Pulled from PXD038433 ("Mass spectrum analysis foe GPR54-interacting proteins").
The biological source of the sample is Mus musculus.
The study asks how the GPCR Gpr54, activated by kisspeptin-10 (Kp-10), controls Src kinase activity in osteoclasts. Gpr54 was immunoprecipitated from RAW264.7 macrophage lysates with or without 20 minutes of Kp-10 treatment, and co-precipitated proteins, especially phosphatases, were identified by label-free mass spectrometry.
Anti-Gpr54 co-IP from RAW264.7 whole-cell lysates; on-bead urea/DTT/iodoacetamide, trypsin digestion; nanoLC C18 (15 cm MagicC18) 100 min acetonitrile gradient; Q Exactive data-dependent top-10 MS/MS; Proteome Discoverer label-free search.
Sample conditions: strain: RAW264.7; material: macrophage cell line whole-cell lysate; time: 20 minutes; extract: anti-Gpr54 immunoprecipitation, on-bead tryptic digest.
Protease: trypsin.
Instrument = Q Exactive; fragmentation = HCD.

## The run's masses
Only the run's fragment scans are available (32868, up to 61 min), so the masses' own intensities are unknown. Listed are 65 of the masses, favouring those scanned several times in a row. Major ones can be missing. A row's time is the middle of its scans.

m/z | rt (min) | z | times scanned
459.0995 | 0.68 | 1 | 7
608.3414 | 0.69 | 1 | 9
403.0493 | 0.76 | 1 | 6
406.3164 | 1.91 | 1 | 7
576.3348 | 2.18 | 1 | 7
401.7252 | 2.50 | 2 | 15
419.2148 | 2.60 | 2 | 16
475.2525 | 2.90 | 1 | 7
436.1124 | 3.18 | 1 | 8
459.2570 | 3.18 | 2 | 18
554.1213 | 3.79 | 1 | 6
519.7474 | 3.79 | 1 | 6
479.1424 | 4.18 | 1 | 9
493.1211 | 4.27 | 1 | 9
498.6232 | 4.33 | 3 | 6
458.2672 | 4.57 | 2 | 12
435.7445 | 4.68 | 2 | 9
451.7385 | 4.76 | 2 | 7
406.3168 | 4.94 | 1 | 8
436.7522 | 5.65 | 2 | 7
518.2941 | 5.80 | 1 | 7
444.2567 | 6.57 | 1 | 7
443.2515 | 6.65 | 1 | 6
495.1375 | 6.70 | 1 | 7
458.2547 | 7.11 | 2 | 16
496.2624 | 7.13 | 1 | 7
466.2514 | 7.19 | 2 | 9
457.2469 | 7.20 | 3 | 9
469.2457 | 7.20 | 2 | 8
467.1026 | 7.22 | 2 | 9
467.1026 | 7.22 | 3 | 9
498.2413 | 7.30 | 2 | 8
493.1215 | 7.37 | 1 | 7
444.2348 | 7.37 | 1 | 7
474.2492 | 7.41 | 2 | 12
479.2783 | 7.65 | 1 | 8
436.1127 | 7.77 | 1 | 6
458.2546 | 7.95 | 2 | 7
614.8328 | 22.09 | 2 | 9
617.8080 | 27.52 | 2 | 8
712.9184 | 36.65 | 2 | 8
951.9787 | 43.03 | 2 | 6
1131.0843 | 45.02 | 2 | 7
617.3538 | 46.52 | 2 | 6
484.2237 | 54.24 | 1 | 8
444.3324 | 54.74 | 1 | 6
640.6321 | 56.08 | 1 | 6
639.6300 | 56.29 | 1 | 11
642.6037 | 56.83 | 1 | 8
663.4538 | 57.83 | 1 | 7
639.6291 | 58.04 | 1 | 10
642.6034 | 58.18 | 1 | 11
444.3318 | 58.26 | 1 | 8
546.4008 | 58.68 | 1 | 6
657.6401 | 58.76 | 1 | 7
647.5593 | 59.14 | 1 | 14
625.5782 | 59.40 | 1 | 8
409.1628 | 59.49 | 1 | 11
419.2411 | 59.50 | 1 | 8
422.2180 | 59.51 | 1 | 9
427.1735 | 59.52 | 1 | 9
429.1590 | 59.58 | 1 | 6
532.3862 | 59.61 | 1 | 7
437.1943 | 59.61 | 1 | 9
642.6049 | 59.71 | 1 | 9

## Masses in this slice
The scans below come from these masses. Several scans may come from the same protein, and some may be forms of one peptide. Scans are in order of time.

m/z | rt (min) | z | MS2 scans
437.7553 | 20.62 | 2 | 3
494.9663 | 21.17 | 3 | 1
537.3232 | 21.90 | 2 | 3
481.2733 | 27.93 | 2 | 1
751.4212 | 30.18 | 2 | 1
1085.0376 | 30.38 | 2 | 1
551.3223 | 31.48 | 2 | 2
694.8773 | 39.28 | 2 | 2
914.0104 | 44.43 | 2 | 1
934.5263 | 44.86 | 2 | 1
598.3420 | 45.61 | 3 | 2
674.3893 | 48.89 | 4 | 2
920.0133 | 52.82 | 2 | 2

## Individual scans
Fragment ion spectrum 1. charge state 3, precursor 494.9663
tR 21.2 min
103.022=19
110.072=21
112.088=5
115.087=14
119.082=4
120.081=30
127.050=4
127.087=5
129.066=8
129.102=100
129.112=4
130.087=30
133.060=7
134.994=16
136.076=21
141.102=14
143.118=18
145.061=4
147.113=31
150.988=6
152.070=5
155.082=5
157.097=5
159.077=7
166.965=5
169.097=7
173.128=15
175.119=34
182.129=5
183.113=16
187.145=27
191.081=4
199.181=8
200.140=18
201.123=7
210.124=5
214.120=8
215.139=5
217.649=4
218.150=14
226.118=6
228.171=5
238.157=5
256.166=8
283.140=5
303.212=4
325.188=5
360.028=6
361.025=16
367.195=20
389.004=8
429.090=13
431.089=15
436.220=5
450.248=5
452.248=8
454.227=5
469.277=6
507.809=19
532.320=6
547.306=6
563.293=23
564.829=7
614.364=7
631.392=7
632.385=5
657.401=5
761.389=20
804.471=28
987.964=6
Assigned peaks:
* 129.102 = a1
* 147.113 = y1
* 120.081 = immonium F
* 130.087 = y1-NH3
* 804.471 = y6
* 507.809 = y8(2+)
* 452.248 = b4-NH3
* 256.166 = b2
* 564.829 = y9(2+)
* 614.364 = y10(2+)
* 469.277 = b4
* 657.401 = y5
* 238.157 = b2-H2O
* 325.188 = NPL internal
* 228.171 = a2
* 157.097 = b1
* 112.088 = immonium R-NH3
* 129.112 = immonium R
Assignment: [Formyl]-KVVNPLFEKRPK
P(correct): 0.65
Next best: K[Formyl]VVNPLFEKRPK (prob. 0.20); none of these (prob. 0.15)
The doubt is over which residue is modified.

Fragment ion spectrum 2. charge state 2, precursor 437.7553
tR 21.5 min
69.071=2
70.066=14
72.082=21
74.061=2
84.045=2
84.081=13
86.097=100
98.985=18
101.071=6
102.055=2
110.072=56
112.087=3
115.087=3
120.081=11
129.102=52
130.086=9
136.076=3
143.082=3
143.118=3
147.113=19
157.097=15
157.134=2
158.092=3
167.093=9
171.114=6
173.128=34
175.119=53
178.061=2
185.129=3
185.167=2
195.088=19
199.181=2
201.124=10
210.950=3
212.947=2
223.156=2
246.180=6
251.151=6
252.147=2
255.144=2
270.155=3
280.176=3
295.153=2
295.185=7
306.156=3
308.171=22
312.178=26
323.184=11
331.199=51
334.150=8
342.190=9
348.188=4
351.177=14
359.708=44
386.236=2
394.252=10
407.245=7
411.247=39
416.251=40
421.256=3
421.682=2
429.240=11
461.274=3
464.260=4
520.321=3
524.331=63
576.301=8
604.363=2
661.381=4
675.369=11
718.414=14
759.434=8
Assigned peaks:
* 86.097 = immonium L/I
* 524.331 = y4
* 110.072 = immonium H
* 175.119 = y1
* 129.102 = a1
* 331.199 = y5(2+)
* 359.708 = y6(2+)
* 411.247 = y3
* 312.178 = y2
* 308.171 = GHL internal
* 72.082 = immonium V
* 195.088 = GH internal
* 157.097 = b1
* 718.414 = y6
* 351.177 = b3
* 323.184 = a3
* 429.240 = prec-NH3(2+)
* 167.093 = GH-CO internal
* 251.151 = HL internal
* 464.260 = b4
* 112.087 = immonium R-NH3
* 158.092 = y1-NH3
* 295.153 = y2-NH3
* 223.156 = HL-CO internal
Assignment: [Carbamyl]-LGHLVHR
P(correct): 0.85
Next best: none of these (prob. 0.15)

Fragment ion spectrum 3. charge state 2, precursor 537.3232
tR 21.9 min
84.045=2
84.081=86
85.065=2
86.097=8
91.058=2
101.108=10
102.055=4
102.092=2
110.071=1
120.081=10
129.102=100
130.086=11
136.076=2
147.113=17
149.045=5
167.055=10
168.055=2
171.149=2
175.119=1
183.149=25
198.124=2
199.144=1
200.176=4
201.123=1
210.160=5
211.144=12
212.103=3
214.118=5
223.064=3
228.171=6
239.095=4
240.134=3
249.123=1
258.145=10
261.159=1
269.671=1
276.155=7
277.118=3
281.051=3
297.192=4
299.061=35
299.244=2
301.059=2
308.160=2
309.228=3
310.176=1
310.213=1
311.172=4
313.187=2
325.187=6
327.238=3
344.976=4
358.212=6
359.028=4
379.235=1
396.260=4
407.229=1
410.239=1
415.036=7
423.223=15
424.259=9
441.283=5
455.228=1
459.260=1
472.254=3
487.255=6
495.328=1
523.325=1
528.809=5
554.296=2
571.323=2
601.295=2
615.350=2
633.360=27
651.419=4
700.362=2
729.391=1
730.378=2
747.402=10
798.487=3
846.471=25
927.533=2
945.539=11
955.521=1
Assigned peaks:
* 129.102 = y1-H2O
* 84.081 = immonium K-NH3
* 633.360 = y5
* 846.471 = y7
* 147.113 = y1
* 423.223 = y3
* 211.144 = b2-NH3
* 945.539 = y8
* 130.086 = y1-NH3
* 747.402 = y6
* 120.081 = immonium F
* 101.108 = a1
* 258.145 = y2-H2O
* 424.259 = b4-NH3
* 86.097 = immonium L/I
* 276.155 = y2
* 325.187 = NPL internal
* 228.171 = b2
* 487.255 = PLFE internal
* 358.212 = PLF internal
* 528.809 = prec-NH3(2+)
* 441.283 = b4
* 210.160 = b2-H2O
* 102.055 = immonium E
* 651.419 = b6
* 311.172 = VNP internal
* 200.176 = a2
* 327.238 = b3
* 798.487 = b7
* 309.228 = b3-H2O
* 472.254 = NPLF internal
* 84.045 = immonium E-H2O
* 615.350 = y5-H2O
* 730.378 = y6-NH3
* 313.187 = VVN internal
* 299.244 = a3
* 927.533 = b8
* 310.213 = b3-NH3
* 410.239 = VVNP internal
* 729.391 = y6-H2O
* 269.671 = b5(2+)
* 261.159 = b5-NH3(2+)
Assignment: KVVNPLFEK
P(correct): 0.99

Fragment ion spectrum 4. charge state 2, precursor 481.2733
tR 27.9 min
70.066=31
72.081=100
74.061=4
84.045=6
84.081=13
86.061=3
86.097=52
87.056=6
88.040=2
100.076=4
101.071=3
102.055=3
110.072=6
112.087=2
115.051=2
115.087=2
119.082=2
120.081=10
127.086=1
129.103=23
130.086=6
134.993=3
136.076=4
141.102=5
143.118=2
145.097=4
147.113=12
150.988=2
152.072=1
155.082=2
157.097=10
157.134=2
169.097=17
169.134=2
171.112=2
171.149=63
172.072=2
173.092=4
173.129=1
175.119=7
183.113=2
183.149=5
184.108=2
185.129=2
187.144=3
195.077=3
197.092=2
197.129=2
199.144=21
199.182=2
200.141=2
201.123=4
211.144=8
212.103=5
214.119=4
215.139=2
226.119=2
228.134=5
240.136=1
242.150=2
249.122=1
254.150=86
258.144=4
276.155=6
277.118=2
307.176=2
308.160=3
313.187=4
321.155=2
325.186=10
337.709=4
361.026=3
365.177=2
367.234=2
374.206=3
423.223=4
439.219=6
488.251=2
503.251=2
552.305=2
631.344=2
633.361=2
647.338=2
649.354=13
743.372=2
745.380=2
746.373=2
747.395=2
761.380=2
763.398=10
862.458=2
Assigned peaks: none made
Assignment: unassigned

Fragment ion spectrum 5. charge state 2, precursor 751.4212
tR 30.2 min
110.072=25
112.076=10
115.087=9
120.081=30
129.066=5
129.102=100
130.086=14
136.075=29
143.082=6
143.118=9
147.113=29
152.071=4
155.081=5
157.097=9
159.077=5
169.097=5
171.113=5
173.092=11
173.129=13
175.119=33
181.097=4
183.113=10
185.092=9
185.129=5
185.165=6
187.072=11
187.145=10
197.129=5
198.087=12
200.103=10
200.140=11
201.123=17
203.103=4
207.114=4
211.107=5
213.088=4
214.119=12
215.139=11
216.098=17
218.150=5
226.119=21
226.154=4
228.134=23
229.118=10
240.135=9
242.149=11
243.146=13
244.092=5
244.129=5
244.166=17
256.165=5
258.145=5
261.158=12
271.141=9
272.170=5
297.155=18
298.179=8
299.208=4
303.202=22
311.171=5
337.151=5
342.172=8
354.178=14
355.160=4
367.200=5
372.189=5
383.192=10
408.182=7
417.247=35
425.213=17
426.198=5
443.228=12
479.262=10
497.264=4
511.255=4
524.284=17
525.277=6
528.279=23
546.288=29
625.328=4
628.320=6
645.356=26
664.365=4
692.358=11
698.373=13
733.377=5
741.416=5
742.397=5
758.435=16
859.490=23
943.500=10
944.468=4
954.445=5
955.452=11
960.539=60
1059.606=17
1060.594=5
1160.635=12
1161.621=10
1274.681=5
Assigned peaks:
* 129.102 = y1-H2O
* 960.539 = y8
* 417.247 = y3
* 147.113 = y1
* 546.288 = y4
* 645.356 = y5
* 528.279 = y4-H2O
* 859.490 = y7
* 228.134 = b3
* 303.202 = y2
* 524.284 = b6-H2O
* 425.213 = b5-H2O
* 1059.606 = y9
* 758.435 = y6
* 130.086 = y1-NH3
* 443.228 = b5
* 1160.635 = y10
* 200.140 = a3
* 943.500 = y8-NH3
* 271.141 = GVN internal
* 342.172 = b4
* 628.320 = y5-NH3
* 129.066 = b2
* 426.198 = b5-NH3
* 372.189 = GVNT internal
* 741.416 = y6-NH3
* 1274.681 = y11
* 742.397 = prec-H2O(2+)
* 625.328 = b7-H2O
Assignment: AGVNTVTTLVENK[Formyl]K
P(correct): 0.90

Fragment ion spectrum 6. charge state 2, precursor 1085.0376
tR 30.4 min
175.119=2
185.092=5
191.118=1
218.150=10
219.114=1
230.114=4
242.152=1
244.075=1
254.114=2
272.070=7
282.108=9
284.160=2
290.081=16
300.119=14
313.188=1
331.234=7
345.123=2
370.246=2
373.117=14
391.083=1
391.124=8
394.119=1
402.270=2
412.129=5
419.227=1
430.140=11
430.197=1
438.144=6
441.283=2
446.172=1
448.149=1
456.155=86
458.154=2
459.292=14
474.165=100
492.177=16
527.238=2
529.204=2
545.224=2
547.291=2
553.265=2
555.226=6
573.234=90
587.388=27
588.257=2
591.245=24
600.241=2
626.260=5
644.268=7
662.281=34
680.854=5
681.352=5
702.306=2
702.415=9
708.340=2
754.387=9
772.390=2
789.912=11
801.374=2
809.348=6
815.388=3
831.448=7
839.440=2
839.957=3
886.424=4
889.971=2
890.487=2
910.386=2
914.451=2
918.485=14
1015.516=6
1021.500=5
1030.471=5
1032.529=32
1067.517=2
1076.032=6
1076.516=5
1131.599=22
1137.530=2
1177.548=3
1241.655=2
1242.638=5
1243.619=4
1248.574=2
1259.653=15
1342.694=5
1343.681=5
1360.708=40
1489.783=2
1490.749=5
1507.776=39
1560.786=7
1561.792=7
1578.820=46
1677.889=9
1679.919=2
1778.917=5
Assigned peaks:
* 474.165 = b4-H2O
* 573.234 = b5-H2O
* 1578.820 = y15
* 1360.708 = y13
* 1507.776 = y14
* 662.281 = b6
* 1032.529 = y10
* 587.388 = y6
* 591.245 = b5
* 1131.599 = y11
* 492.177 = b4
* 290.081 = b2
* 1259.653 = y12
* 918.485 = y9
* 459.292 = y5
* 373.117 = b3-H2O
* 789.912 = y15(2+)
* 218.150 = y2
* 1677.889 = y16
* 702.415 = y7
* 754.387 = y14(2+)
* 391.124 = b3
* 644.268 = b6-H2O
* 1561.792 = y15-NH3
* 272.070 = b2-H2O
* 831.448 = y8
* 331.234 = y3
* 1560.786 = y15-H2O
* 1015.516 = y10-NH3
* 809.348 = b7
* 1076.032 = prec-H2O(2+)
* 681.352 = y13(2+) iso1
* 1076.516 = prec-NH3(2+)
* 1242.638 = y12-NH3
* 680.854 = y13(2+)
* 1342.694 = y13-H2O
* 1343.681 = y13-NH3
* 1490.749 = y14-NH3
* 1778.917 = y17
* 230.114 = TQ internal
* 402.270 = y4
* 1241.655 = y12-H2O
* 839.440 = y16(2+)
* 1137.530 = b10
* 910.386 = b8
* 1489.783 = y14-H2O
* 889.971 = y17(2+)
* 370.246 = KGAL internal
* 219.114 = AF internal
* 242.152 = GAL internal
* 419.227 = TVAF internal
* 313.188 = GALA internal
* 191.118 = AF-CO internal
Assignment: [Formyl]-TC[Carbamidomethyl]TTVAFTQVNSEDKGALAK
P(correct): 0.90

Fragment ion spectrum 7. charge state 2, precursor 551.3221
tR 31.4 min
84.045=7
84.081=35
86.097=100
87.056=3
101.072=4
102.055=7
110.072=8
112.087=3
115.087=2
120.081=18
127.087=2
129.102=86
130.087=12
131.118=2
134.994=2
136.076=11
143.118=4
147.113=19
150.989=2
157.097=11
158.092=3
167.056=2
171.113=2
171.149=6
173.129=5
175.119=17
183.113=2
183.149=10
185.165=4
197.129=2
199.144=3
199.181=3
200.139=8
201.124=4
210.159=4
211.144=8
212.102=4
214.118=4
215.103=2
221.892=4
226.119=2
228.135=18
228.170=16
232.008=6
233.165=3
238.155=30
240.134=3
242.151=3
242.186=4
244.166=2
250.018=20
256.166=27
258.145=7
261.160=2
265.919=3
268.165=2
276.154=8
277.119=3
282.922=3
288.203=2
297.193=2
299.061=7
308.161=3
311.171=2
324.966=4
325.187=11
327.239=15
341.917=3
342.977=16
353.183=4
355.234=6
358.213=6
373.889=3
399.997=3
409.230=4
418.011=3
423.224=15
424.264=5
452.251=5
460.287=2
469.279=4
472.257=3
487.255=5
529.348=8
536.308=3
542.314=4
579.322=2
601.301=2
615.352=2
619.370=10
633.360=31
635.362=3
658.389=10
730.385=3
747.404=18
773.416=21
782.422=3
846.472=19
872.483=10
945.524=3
Compared with scan 3, the neutral mass is about 28.00 Da heavier. The peaks in common include that scan's y1, y2, y3, y5, y6 and y7. Moved by the same mass: scan 3's b2 to 256.166, b3 to 355.234, b4 to 469.279.
Assigned peaks:
* 86.097 = immonium L/I
* 129.102 = a1
* 84.081 = immonium K-NH3
* 633.360 = y5
* 238.155 = b2-H2O
* 256.166 = b2
* 846.472 = y7
* 147.113 = y1
* 120.081 = immonium F
* 747.404 = y6
* 228.170 = a2
* 423.224 = y3
* 327.239 = a3
* 130.087 = y1-NH3
* 157.097 = b1
* 325.187 = NPL internal
* 183.149 = PL-CO internal
* 211.144 = PL internal
* 276.154 = y2
* 84.045 = immonium E-H2O
* 258.145 = y2-H2O
* 102.055 = immonium E
* 171.149 = VV-CO internal
* 355.234 = b3
* 358.213 = PLF internal
* 452.251 = b4-NH3
* 487.255 = PLFE internal
* 212.102 = NP internal
* 214.118 = VN internal
* 542.314 = prec-H2O(2+)
* 469.279 = b4
* 199.144 = VV internal
* 87.056 = immonium N
* 536.308 = y4
* 472.257 = NPLF internal
* 277.119 = FE internal
* 233.165 = LF-CO internal
* 261.160 = LF internal
* 311.171 = VNP internal
* 615.352 = y5-H2O
Assignment: [Formyl]-KVVNPLFEK
P(correct): 0.65
Next best: K[Formyl]VVNPLFEK (prob. 0.25)
The doubt is over which residue is modified.

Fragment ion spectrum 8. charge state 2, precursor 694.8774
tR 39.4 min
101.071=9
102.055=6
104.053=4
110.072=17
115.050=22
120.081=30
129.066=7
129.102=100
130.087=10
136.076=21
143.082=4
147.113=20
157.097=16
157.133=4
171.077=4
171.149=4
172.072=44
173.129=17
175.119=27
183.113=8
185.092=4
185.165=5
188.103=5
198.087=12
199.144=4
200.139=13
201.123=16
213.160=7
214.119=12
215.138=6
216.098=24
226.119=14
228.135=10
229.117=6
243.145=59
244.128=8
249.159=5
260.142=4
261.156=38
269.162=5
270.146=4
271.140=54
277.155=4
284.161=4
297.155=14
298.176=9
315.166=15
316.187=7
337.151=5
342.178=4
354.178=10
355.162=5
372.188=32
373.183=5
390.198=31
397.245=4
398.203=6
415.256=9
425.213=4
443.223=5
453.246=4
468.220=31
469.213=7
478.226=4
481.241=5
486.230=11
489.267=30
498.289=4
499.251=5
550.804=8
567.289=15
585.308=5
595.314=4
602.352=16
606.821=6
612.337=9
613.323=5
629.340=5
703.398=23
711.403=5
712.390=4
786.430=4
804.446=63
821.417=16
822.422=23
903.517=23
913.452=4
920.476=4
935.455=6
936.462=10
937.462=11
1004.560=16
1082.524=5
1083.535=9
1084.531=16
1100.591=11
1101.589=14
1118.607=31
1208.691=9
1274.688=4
Assigned peaks:
* 129.102 = y1-H2O
* 804.446 = y7
* 243.145 = a3
* 271.140 = b3
* 172.072 = b2
* 261.156 = y2
* 372.188 = y3-H2O
* 1118.607 = y10
* 468.220 = b5-H2O
* 390.198 = y3
* 489.267 = y4
* 216.098 = NT internal
* 903.517 = y8
* 703.398 = y6
* 115.050 = b1
* 147.113 = y1
* 173.129 = TV-CO internal
* 602.352 = y5
* 157.097 = GV internal
* 1004.560 = y9
* 201.123 = TV internal
* 567.289 = b6-H2O
* 315.166 = VNT internal
* 297.155 = VNT-H2O internal
* 1101.589 = y10-NH3
* 198.087 = NT-H2O internal
* 214.119 = VN internal
* 1100.591 = y10-H2O
* 486.230 = b5
* 130.087 = y1-NH3
* 415.256 = VTTL internal
* 298.176 = TTL-H2O internal
* 244.128 = y2-NH3
* 183.113 = TV-H2O internal
* 550.804 = y10-H2O(2+)
* 213.160 = LV internal
* 316.187 = TTL internal
* 215.138 = TL internal
* 102.055 = immonium E
* 229.117 = VE internal
* 185.165 = LV-CO internal
* 629.340 = y12-NH3(2+)
* 188.103 = NT-CO internal
* 786.430 = y7-H2O
* 1274.688 = y12
Assignment: [Carbamyl]-AGVNTVTTLVENK
P(correct): 0.90

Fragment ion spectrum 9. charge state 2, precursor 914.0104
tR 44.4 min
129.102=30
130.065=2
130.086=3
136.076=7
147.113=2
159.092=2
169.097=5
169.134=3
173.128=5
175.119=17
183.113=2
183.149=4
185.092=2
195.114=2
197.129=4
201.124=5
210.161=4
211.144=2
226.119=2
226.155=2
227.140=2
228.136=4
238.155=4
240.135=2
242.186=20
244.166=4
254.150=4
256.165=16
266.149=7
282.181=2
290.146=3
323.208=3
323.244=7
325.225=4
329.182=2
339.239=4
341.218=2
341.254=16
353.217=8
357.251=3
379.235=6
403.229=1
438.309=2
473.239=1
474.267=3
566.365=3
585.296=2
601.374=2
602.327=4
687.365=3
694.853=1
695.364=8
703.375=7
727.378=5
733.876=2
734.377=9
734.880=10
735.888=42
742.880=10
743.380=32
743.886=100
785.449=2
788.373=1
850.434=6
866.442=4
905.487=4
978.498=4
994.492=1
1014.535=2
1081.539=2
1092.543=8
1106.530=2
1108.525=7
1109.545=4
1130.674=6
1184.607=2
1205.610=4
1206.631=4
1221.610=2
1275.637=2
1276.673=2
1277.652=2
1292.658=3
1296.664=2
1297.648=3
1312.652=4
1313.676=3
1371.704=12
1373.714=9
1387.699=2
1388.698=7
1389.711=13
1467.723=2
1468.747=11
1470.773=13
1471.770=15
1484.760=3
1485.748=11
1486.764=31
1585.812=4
Assigned peaks:
* 743.886 = y13(2+)
* 1486.764 = y13
* 242.186 = b2
* 175.119 = y1
* 341.254 = b3
* 1389.711 = y12
* 1371.704 = y12-H2O
* 1468.747 = y13-H2O
* 734.880 = y13-H2O(2+)
* 1092.543 = y9
* 695.364 = y12(2+)
* 703.375 = y6
* 323.244 = b3-H2O
* 850.434 = y7
* 978.498 = y8
* 1205.610 = y10
* 197.129 = VP internal
* 228.136 = IN internal
* 1585.812 = y14
* 602.327 = y5
* 905.487 = prec-NH3(2+)
* 325.225 = KVP internal
* 169.134 = VP-CO internal
* 474.267 = y4
* 290.146 = y2
* 1276.673 = y11
* 585.296 = y5-NH3
* 185.092 = P[Oxidation]A internal
* 438.309 = b4
* 403.229 = y3
Assignment: LKVPP[Oxidation]AINQFTQALDR
P(correct): 0.55
Next best: none of these (prob. 0.45)

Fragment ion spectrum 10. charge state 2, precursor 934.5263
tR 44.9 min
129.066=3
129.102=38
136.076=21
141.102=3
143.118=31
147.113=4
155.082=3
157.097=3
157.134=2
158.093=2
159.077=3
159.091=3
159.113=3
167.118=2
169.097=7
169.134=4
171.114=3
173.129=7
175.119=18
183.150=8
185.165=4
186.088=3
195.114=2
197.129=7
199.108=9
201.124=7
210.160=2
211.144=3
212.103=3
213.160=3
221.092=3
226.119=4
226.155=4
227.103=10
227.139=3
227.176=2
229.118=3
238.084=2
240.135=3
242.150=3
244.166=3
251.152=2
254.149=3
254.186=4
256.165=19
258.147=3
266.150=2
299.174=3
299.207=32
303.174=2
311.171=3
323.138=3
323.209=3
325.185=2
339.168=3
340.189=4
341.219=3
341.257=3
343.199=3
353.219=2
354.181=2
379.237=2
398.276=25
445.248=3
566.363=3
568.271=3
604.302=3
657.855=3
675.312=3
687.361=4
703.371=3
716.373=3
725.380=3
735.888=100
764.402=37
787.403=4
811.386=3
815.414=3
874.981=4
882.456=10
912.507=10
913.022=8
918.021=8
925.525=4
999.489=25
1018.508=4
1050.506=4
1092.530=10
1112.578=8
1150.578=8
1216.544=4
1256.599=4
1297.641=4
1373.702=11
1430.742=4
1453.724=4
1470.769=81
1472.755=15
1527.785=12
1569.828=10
Assigned peaks:
* 735.888 = y13(2+)
* 1470.769 = y13
* 299.207 = b2
* 143.118 = a1
* 398.276 = b3
* 175.119 = y1
* 1373.702 = y12
* 1092.530 = y9
* 1569.828 = y14
* 197.129 = VP internal
* 201.124 = LD-CO internal
* 169.097 = PA internal
* 169.134 = VP-CO internal
* 925.525 = prec-H2O(2+)
* 1453.724 = y13-NH3
* 687.361 = y12(2+)
* 141.102 = PA-CO internal
* 171.114 = b1
* 703.371 = y6
* 229.118 = LD internal
* 195.114 = PP internal
* 167.118 = PP-CO internal
* 158.093 = y1-NH3
* 266.150 = PPA internal
Assignment: [Carbamidomethyl]-LKVPPAINQFTQALDR
P(correct): 0.40
Next best: none of these (prob. 0.60)

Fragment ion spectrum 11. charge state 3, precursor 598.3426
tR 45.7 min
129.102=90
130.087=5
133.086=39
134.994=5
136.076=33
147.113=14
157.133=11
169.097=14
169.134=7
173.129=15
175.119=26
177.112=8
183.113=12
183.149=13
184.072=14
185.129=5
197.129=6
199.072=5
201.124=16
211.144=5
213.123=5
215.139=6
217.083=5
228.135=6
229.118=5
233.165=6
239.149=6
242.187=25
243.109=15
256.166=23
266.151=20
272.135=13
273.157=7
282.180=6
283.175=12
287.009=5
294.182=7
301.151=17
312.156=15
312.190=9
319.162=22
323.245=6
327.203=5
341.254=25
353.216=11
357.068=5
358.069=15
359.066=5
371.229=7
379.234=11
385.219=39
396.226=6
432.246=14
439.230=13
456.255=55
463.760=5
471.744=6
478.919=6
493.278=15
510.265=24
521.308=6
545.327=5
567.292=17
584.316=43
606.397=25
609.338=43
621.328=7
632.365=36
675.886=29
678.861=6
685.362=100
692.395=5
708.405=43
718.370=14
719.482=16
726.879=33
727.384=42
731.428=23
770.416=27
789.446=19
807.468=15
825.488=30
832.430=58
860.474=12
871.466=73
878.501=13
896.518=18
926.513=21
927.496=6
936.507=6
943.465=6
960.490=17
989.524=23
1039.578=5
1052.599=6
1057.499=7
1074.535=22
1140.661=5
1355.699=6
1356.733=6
Assigned peaks:
* 685.362 = y6
* 832.430 = y7
* 456.255 = y4
* 584.316 = y5
* 727.384 = y13(2+) iso1
* 385.219 = y3
* 726.879 = y13(2+)
* 175.119 = y1
* 341.254 = b3
* 242.187 = b2
* 606.397 = b6
* 1074.535 = y9
* 266.151 = PPA internal
* 960.490 = y8
* 301.151 = TQA internal
* 567.292 = y5-NH3
* 719.482 = b7
* 493.278 = PPAIN internal
* 718.370 = y13-NH3(2+)
* 439.230 = y4-NH3
* 272.135 = y2
* 379.234 = PPAI internal
* 1057.499 = y9-NH3
* 294.182 = VPP internal
* 396.226 = PAIN internal
* 471.744 = y8-H2O(2+)
* 943.465 = y8-NH3
* 323.245 = b3-H2O
* 282.180 = PAI internal
* 1355.699 = y12
* 211.144 = b4-NH3(2+)
Assignment: LKVPPAINQFTQALD[Dehydrated]R
P(correct): 0.90

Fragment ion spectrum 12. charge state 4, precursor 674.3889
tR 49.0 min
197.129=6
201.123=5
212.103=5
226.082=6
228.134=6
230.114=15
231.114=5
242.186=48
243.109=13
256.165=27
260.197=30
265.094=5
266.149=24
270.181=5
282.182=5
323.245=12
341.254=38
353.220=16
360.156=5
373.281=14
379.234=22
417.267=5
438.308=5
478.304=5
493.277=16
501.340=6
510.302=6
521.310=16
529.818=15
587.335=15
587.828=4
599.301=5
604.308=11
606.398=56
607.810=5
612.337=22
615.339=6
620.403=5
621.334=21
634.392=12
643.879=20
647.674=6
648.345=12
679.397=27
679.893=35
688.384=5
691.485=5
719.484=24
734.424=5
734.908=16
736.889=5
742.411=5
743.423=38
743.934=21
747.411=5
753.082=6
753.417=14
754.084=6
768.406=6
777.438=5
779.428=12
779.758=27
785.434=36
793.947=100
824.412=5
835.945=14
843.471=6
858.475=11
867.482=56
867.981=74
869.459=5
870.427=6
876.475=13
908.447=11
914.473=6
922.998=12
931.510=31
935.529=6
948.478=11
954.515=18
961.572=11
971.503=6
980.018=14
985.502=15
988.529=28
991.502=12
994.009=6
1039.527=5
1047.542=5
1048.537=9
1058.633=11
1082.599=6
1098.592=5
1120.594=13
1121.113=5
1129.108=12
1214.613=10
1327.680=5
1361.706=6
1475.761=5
Against scan 11, this peptide measures about 901.52 Da heavier. Shared peaks include that scan's b2, b3, b6 and b7.
Assigned peaks:
* 793.947 = y14(2+)
* 867.981 = y15(2+) iso1
* 867.482 = y15(2+)
* 606.398 = b6
* 242.186 = b2
* 743.423 = y13(2+)
* 341.254 = b3
* 785.434 = y21(3+)
* 679.893 = y12(2+) iso1
* 931.510 = y16(2+)
* 260.197 = y2
* 988.529 = y17(2+)
* 679.397 = y12(2+)
* 719.484 = b7
* 266.149 = PPA internal
* 379.234 = PPAI internal
* 621.334 = PPAINQ internal
* 643.879 = y11(2+)
* 493.277 = PPAIN internal
* 521.310 = y9-NH3(2+)
* 734.908 = y13-NH3(2+)
* 587.335 = y10(2+)
* 230.114 = TQ internal
* 529.818 = y9(2+)
* 373.281 = y3
* 980.018 = y17-NH3(2+)
* 753.417 = y20(3+) iso1
* 243.109 = NQ internal
* 922.998 = y16-NH3(2+)
* 323.245 = b3-H2O
* 858.475 = y15-H2O(2+)
* 1058.633 = y9
* 501.340 = y4
* 228.134 = IN internal
* 197.129 = VP internal
* 753.082 = y20(3+)
* 734.424 = y13-H2O(2+)
* 212.103 = TQ-H2O internal
* 231.114 = TQ internal iso1
* 282.182 = PAI internal
* 438.308 = b4
* 417.267 = b8(2+)
* 691.485 = a7
Assignment: LKVPPAINQFTQALDRQTATQLLK
P(correct): 0.99

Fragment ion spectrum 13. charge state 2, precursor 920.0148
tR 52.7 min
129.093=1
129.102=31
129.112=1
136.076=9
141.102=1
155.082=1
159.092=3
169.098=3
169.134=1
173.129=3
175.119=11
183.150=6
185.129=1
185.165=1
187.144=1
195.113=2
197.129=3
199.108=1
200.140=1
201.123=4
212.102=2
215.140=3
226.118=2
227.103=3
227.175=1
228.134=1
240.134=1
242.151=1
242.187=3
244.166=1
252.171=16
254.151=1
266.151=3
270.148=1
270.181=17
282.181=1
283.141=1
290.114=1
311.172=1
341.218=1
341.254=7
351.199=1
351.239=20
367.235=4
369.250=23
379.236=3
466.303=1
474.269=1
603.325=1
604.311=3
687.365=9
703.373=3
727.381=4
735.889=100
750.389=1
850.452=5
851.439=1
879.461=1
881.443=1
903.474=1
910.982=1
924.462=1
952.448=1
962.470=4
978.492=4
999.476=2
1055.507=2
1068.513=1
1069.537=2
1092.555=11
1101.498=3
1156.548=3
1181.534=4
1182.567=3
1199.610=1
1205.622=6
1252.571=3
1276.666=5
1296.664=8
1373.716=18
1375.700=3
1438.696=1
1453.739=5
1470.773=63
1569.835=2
Assigned peaks:
* 735.889 = y13(2+)
* 1470.773 = y13
* 369.250 = b3
* 351.239 = b3-H2O
* 1373.716 = y12
* 270.181 = b2
* 252.171 = b2-H2O
* 175.119 = y1
* 1092.555 = y9
* 687.365 = y12(2+)
* 341.254 = a3
* 1205.622 = y10
* 850.452 = y7
* 1276.666 = y11
* 1453.739 = y13-NH3
* 978.492 = y8
* 727.381 = y13-NH3(2+)
* 379.236 = PPAI internal
* 169.098 = PA internal
* 266.151 = PPA internal
* 197.129 = VP internal
* 703.373 = y6
* 242.187 = a2
* 1569.835 = y14
* 195.113 = PP internal
* 466.303 = b4
* 185.129 = AI internal
* 129.112 = immonium R
* 169.134 = VP-CO internal
* 603.325 = y10(2+)
* 474.269 = y4
* 282.181 = PAI internal
* 141.102 = PA-CO internal
* 200.140 = IN-CO internal
* 228.134 = IN internal
Assignment: [Formyl]-LKVPPAINQFTQALDR
P(correct): 0.65
Next best: LK[Formyl]VPPAINQFTQALDR (prob. 0.20); none of these (prob. 0.15)
The doubt is over which residue is modified.

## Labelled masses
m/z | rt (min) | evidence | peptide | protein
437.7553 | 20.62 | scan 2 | [Carbamyl]-LGHLVHR | Rpl7a
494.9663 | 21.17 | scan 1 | [Formyl]-KVVNPLFEKRPK (site uncertain) | Rpl7a
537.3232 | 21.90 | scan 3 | KVVNPLFEK | Rpl7a
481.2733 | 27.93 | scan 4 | unassigned | -
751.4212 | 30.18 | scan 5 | AGVNTVTTLVENK[Formyl]K | Rpl7a
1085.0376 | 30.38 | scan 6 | [Formyl]-TC[Carbamidomethyl]TTVAFTQVNSEDKGALAK | Rpl7a
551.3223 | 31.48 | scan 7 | [Formyl]-KVVNPLFEK (site uncertain) | Rpl7a
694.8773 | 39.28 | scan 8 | [Carbamyl]-AGVNTVTTLVENK | Rpl7a
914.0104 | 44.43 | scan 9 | LKVPP[Oxidation]AINQFTQALDR (uncertain) | Rpl7a, if the peptide is right
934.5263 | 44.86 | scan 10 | [Carbamidomethyl]-LKVPPAINQFTQALDR (only a guess) | Rpl7a, if the peptide is right
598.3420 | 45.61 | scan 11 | LKVPPAINQFTQALD[Dehydrated]R | Rpl7a
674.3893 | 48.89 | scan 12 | LKVPPAINQFTQALDRQTATQLLK | Rpl7a
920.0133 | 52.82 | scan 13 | [Formyl]-LKVPPAINQFTQALDR (site uncertain) | Rpl7a

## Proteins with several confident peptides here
- Scans 1, 2, 3, 5, 6, 7, 8, 11, 12 and 13: 8 peptides of Large ribosomal subunit protein eL8 (Rpl7a, P12970). These scans cover residues 26-37, 74-97, 138-151, 190-196 and 198-217 of its 266 residues. Scans 9 and 10 may belong here too.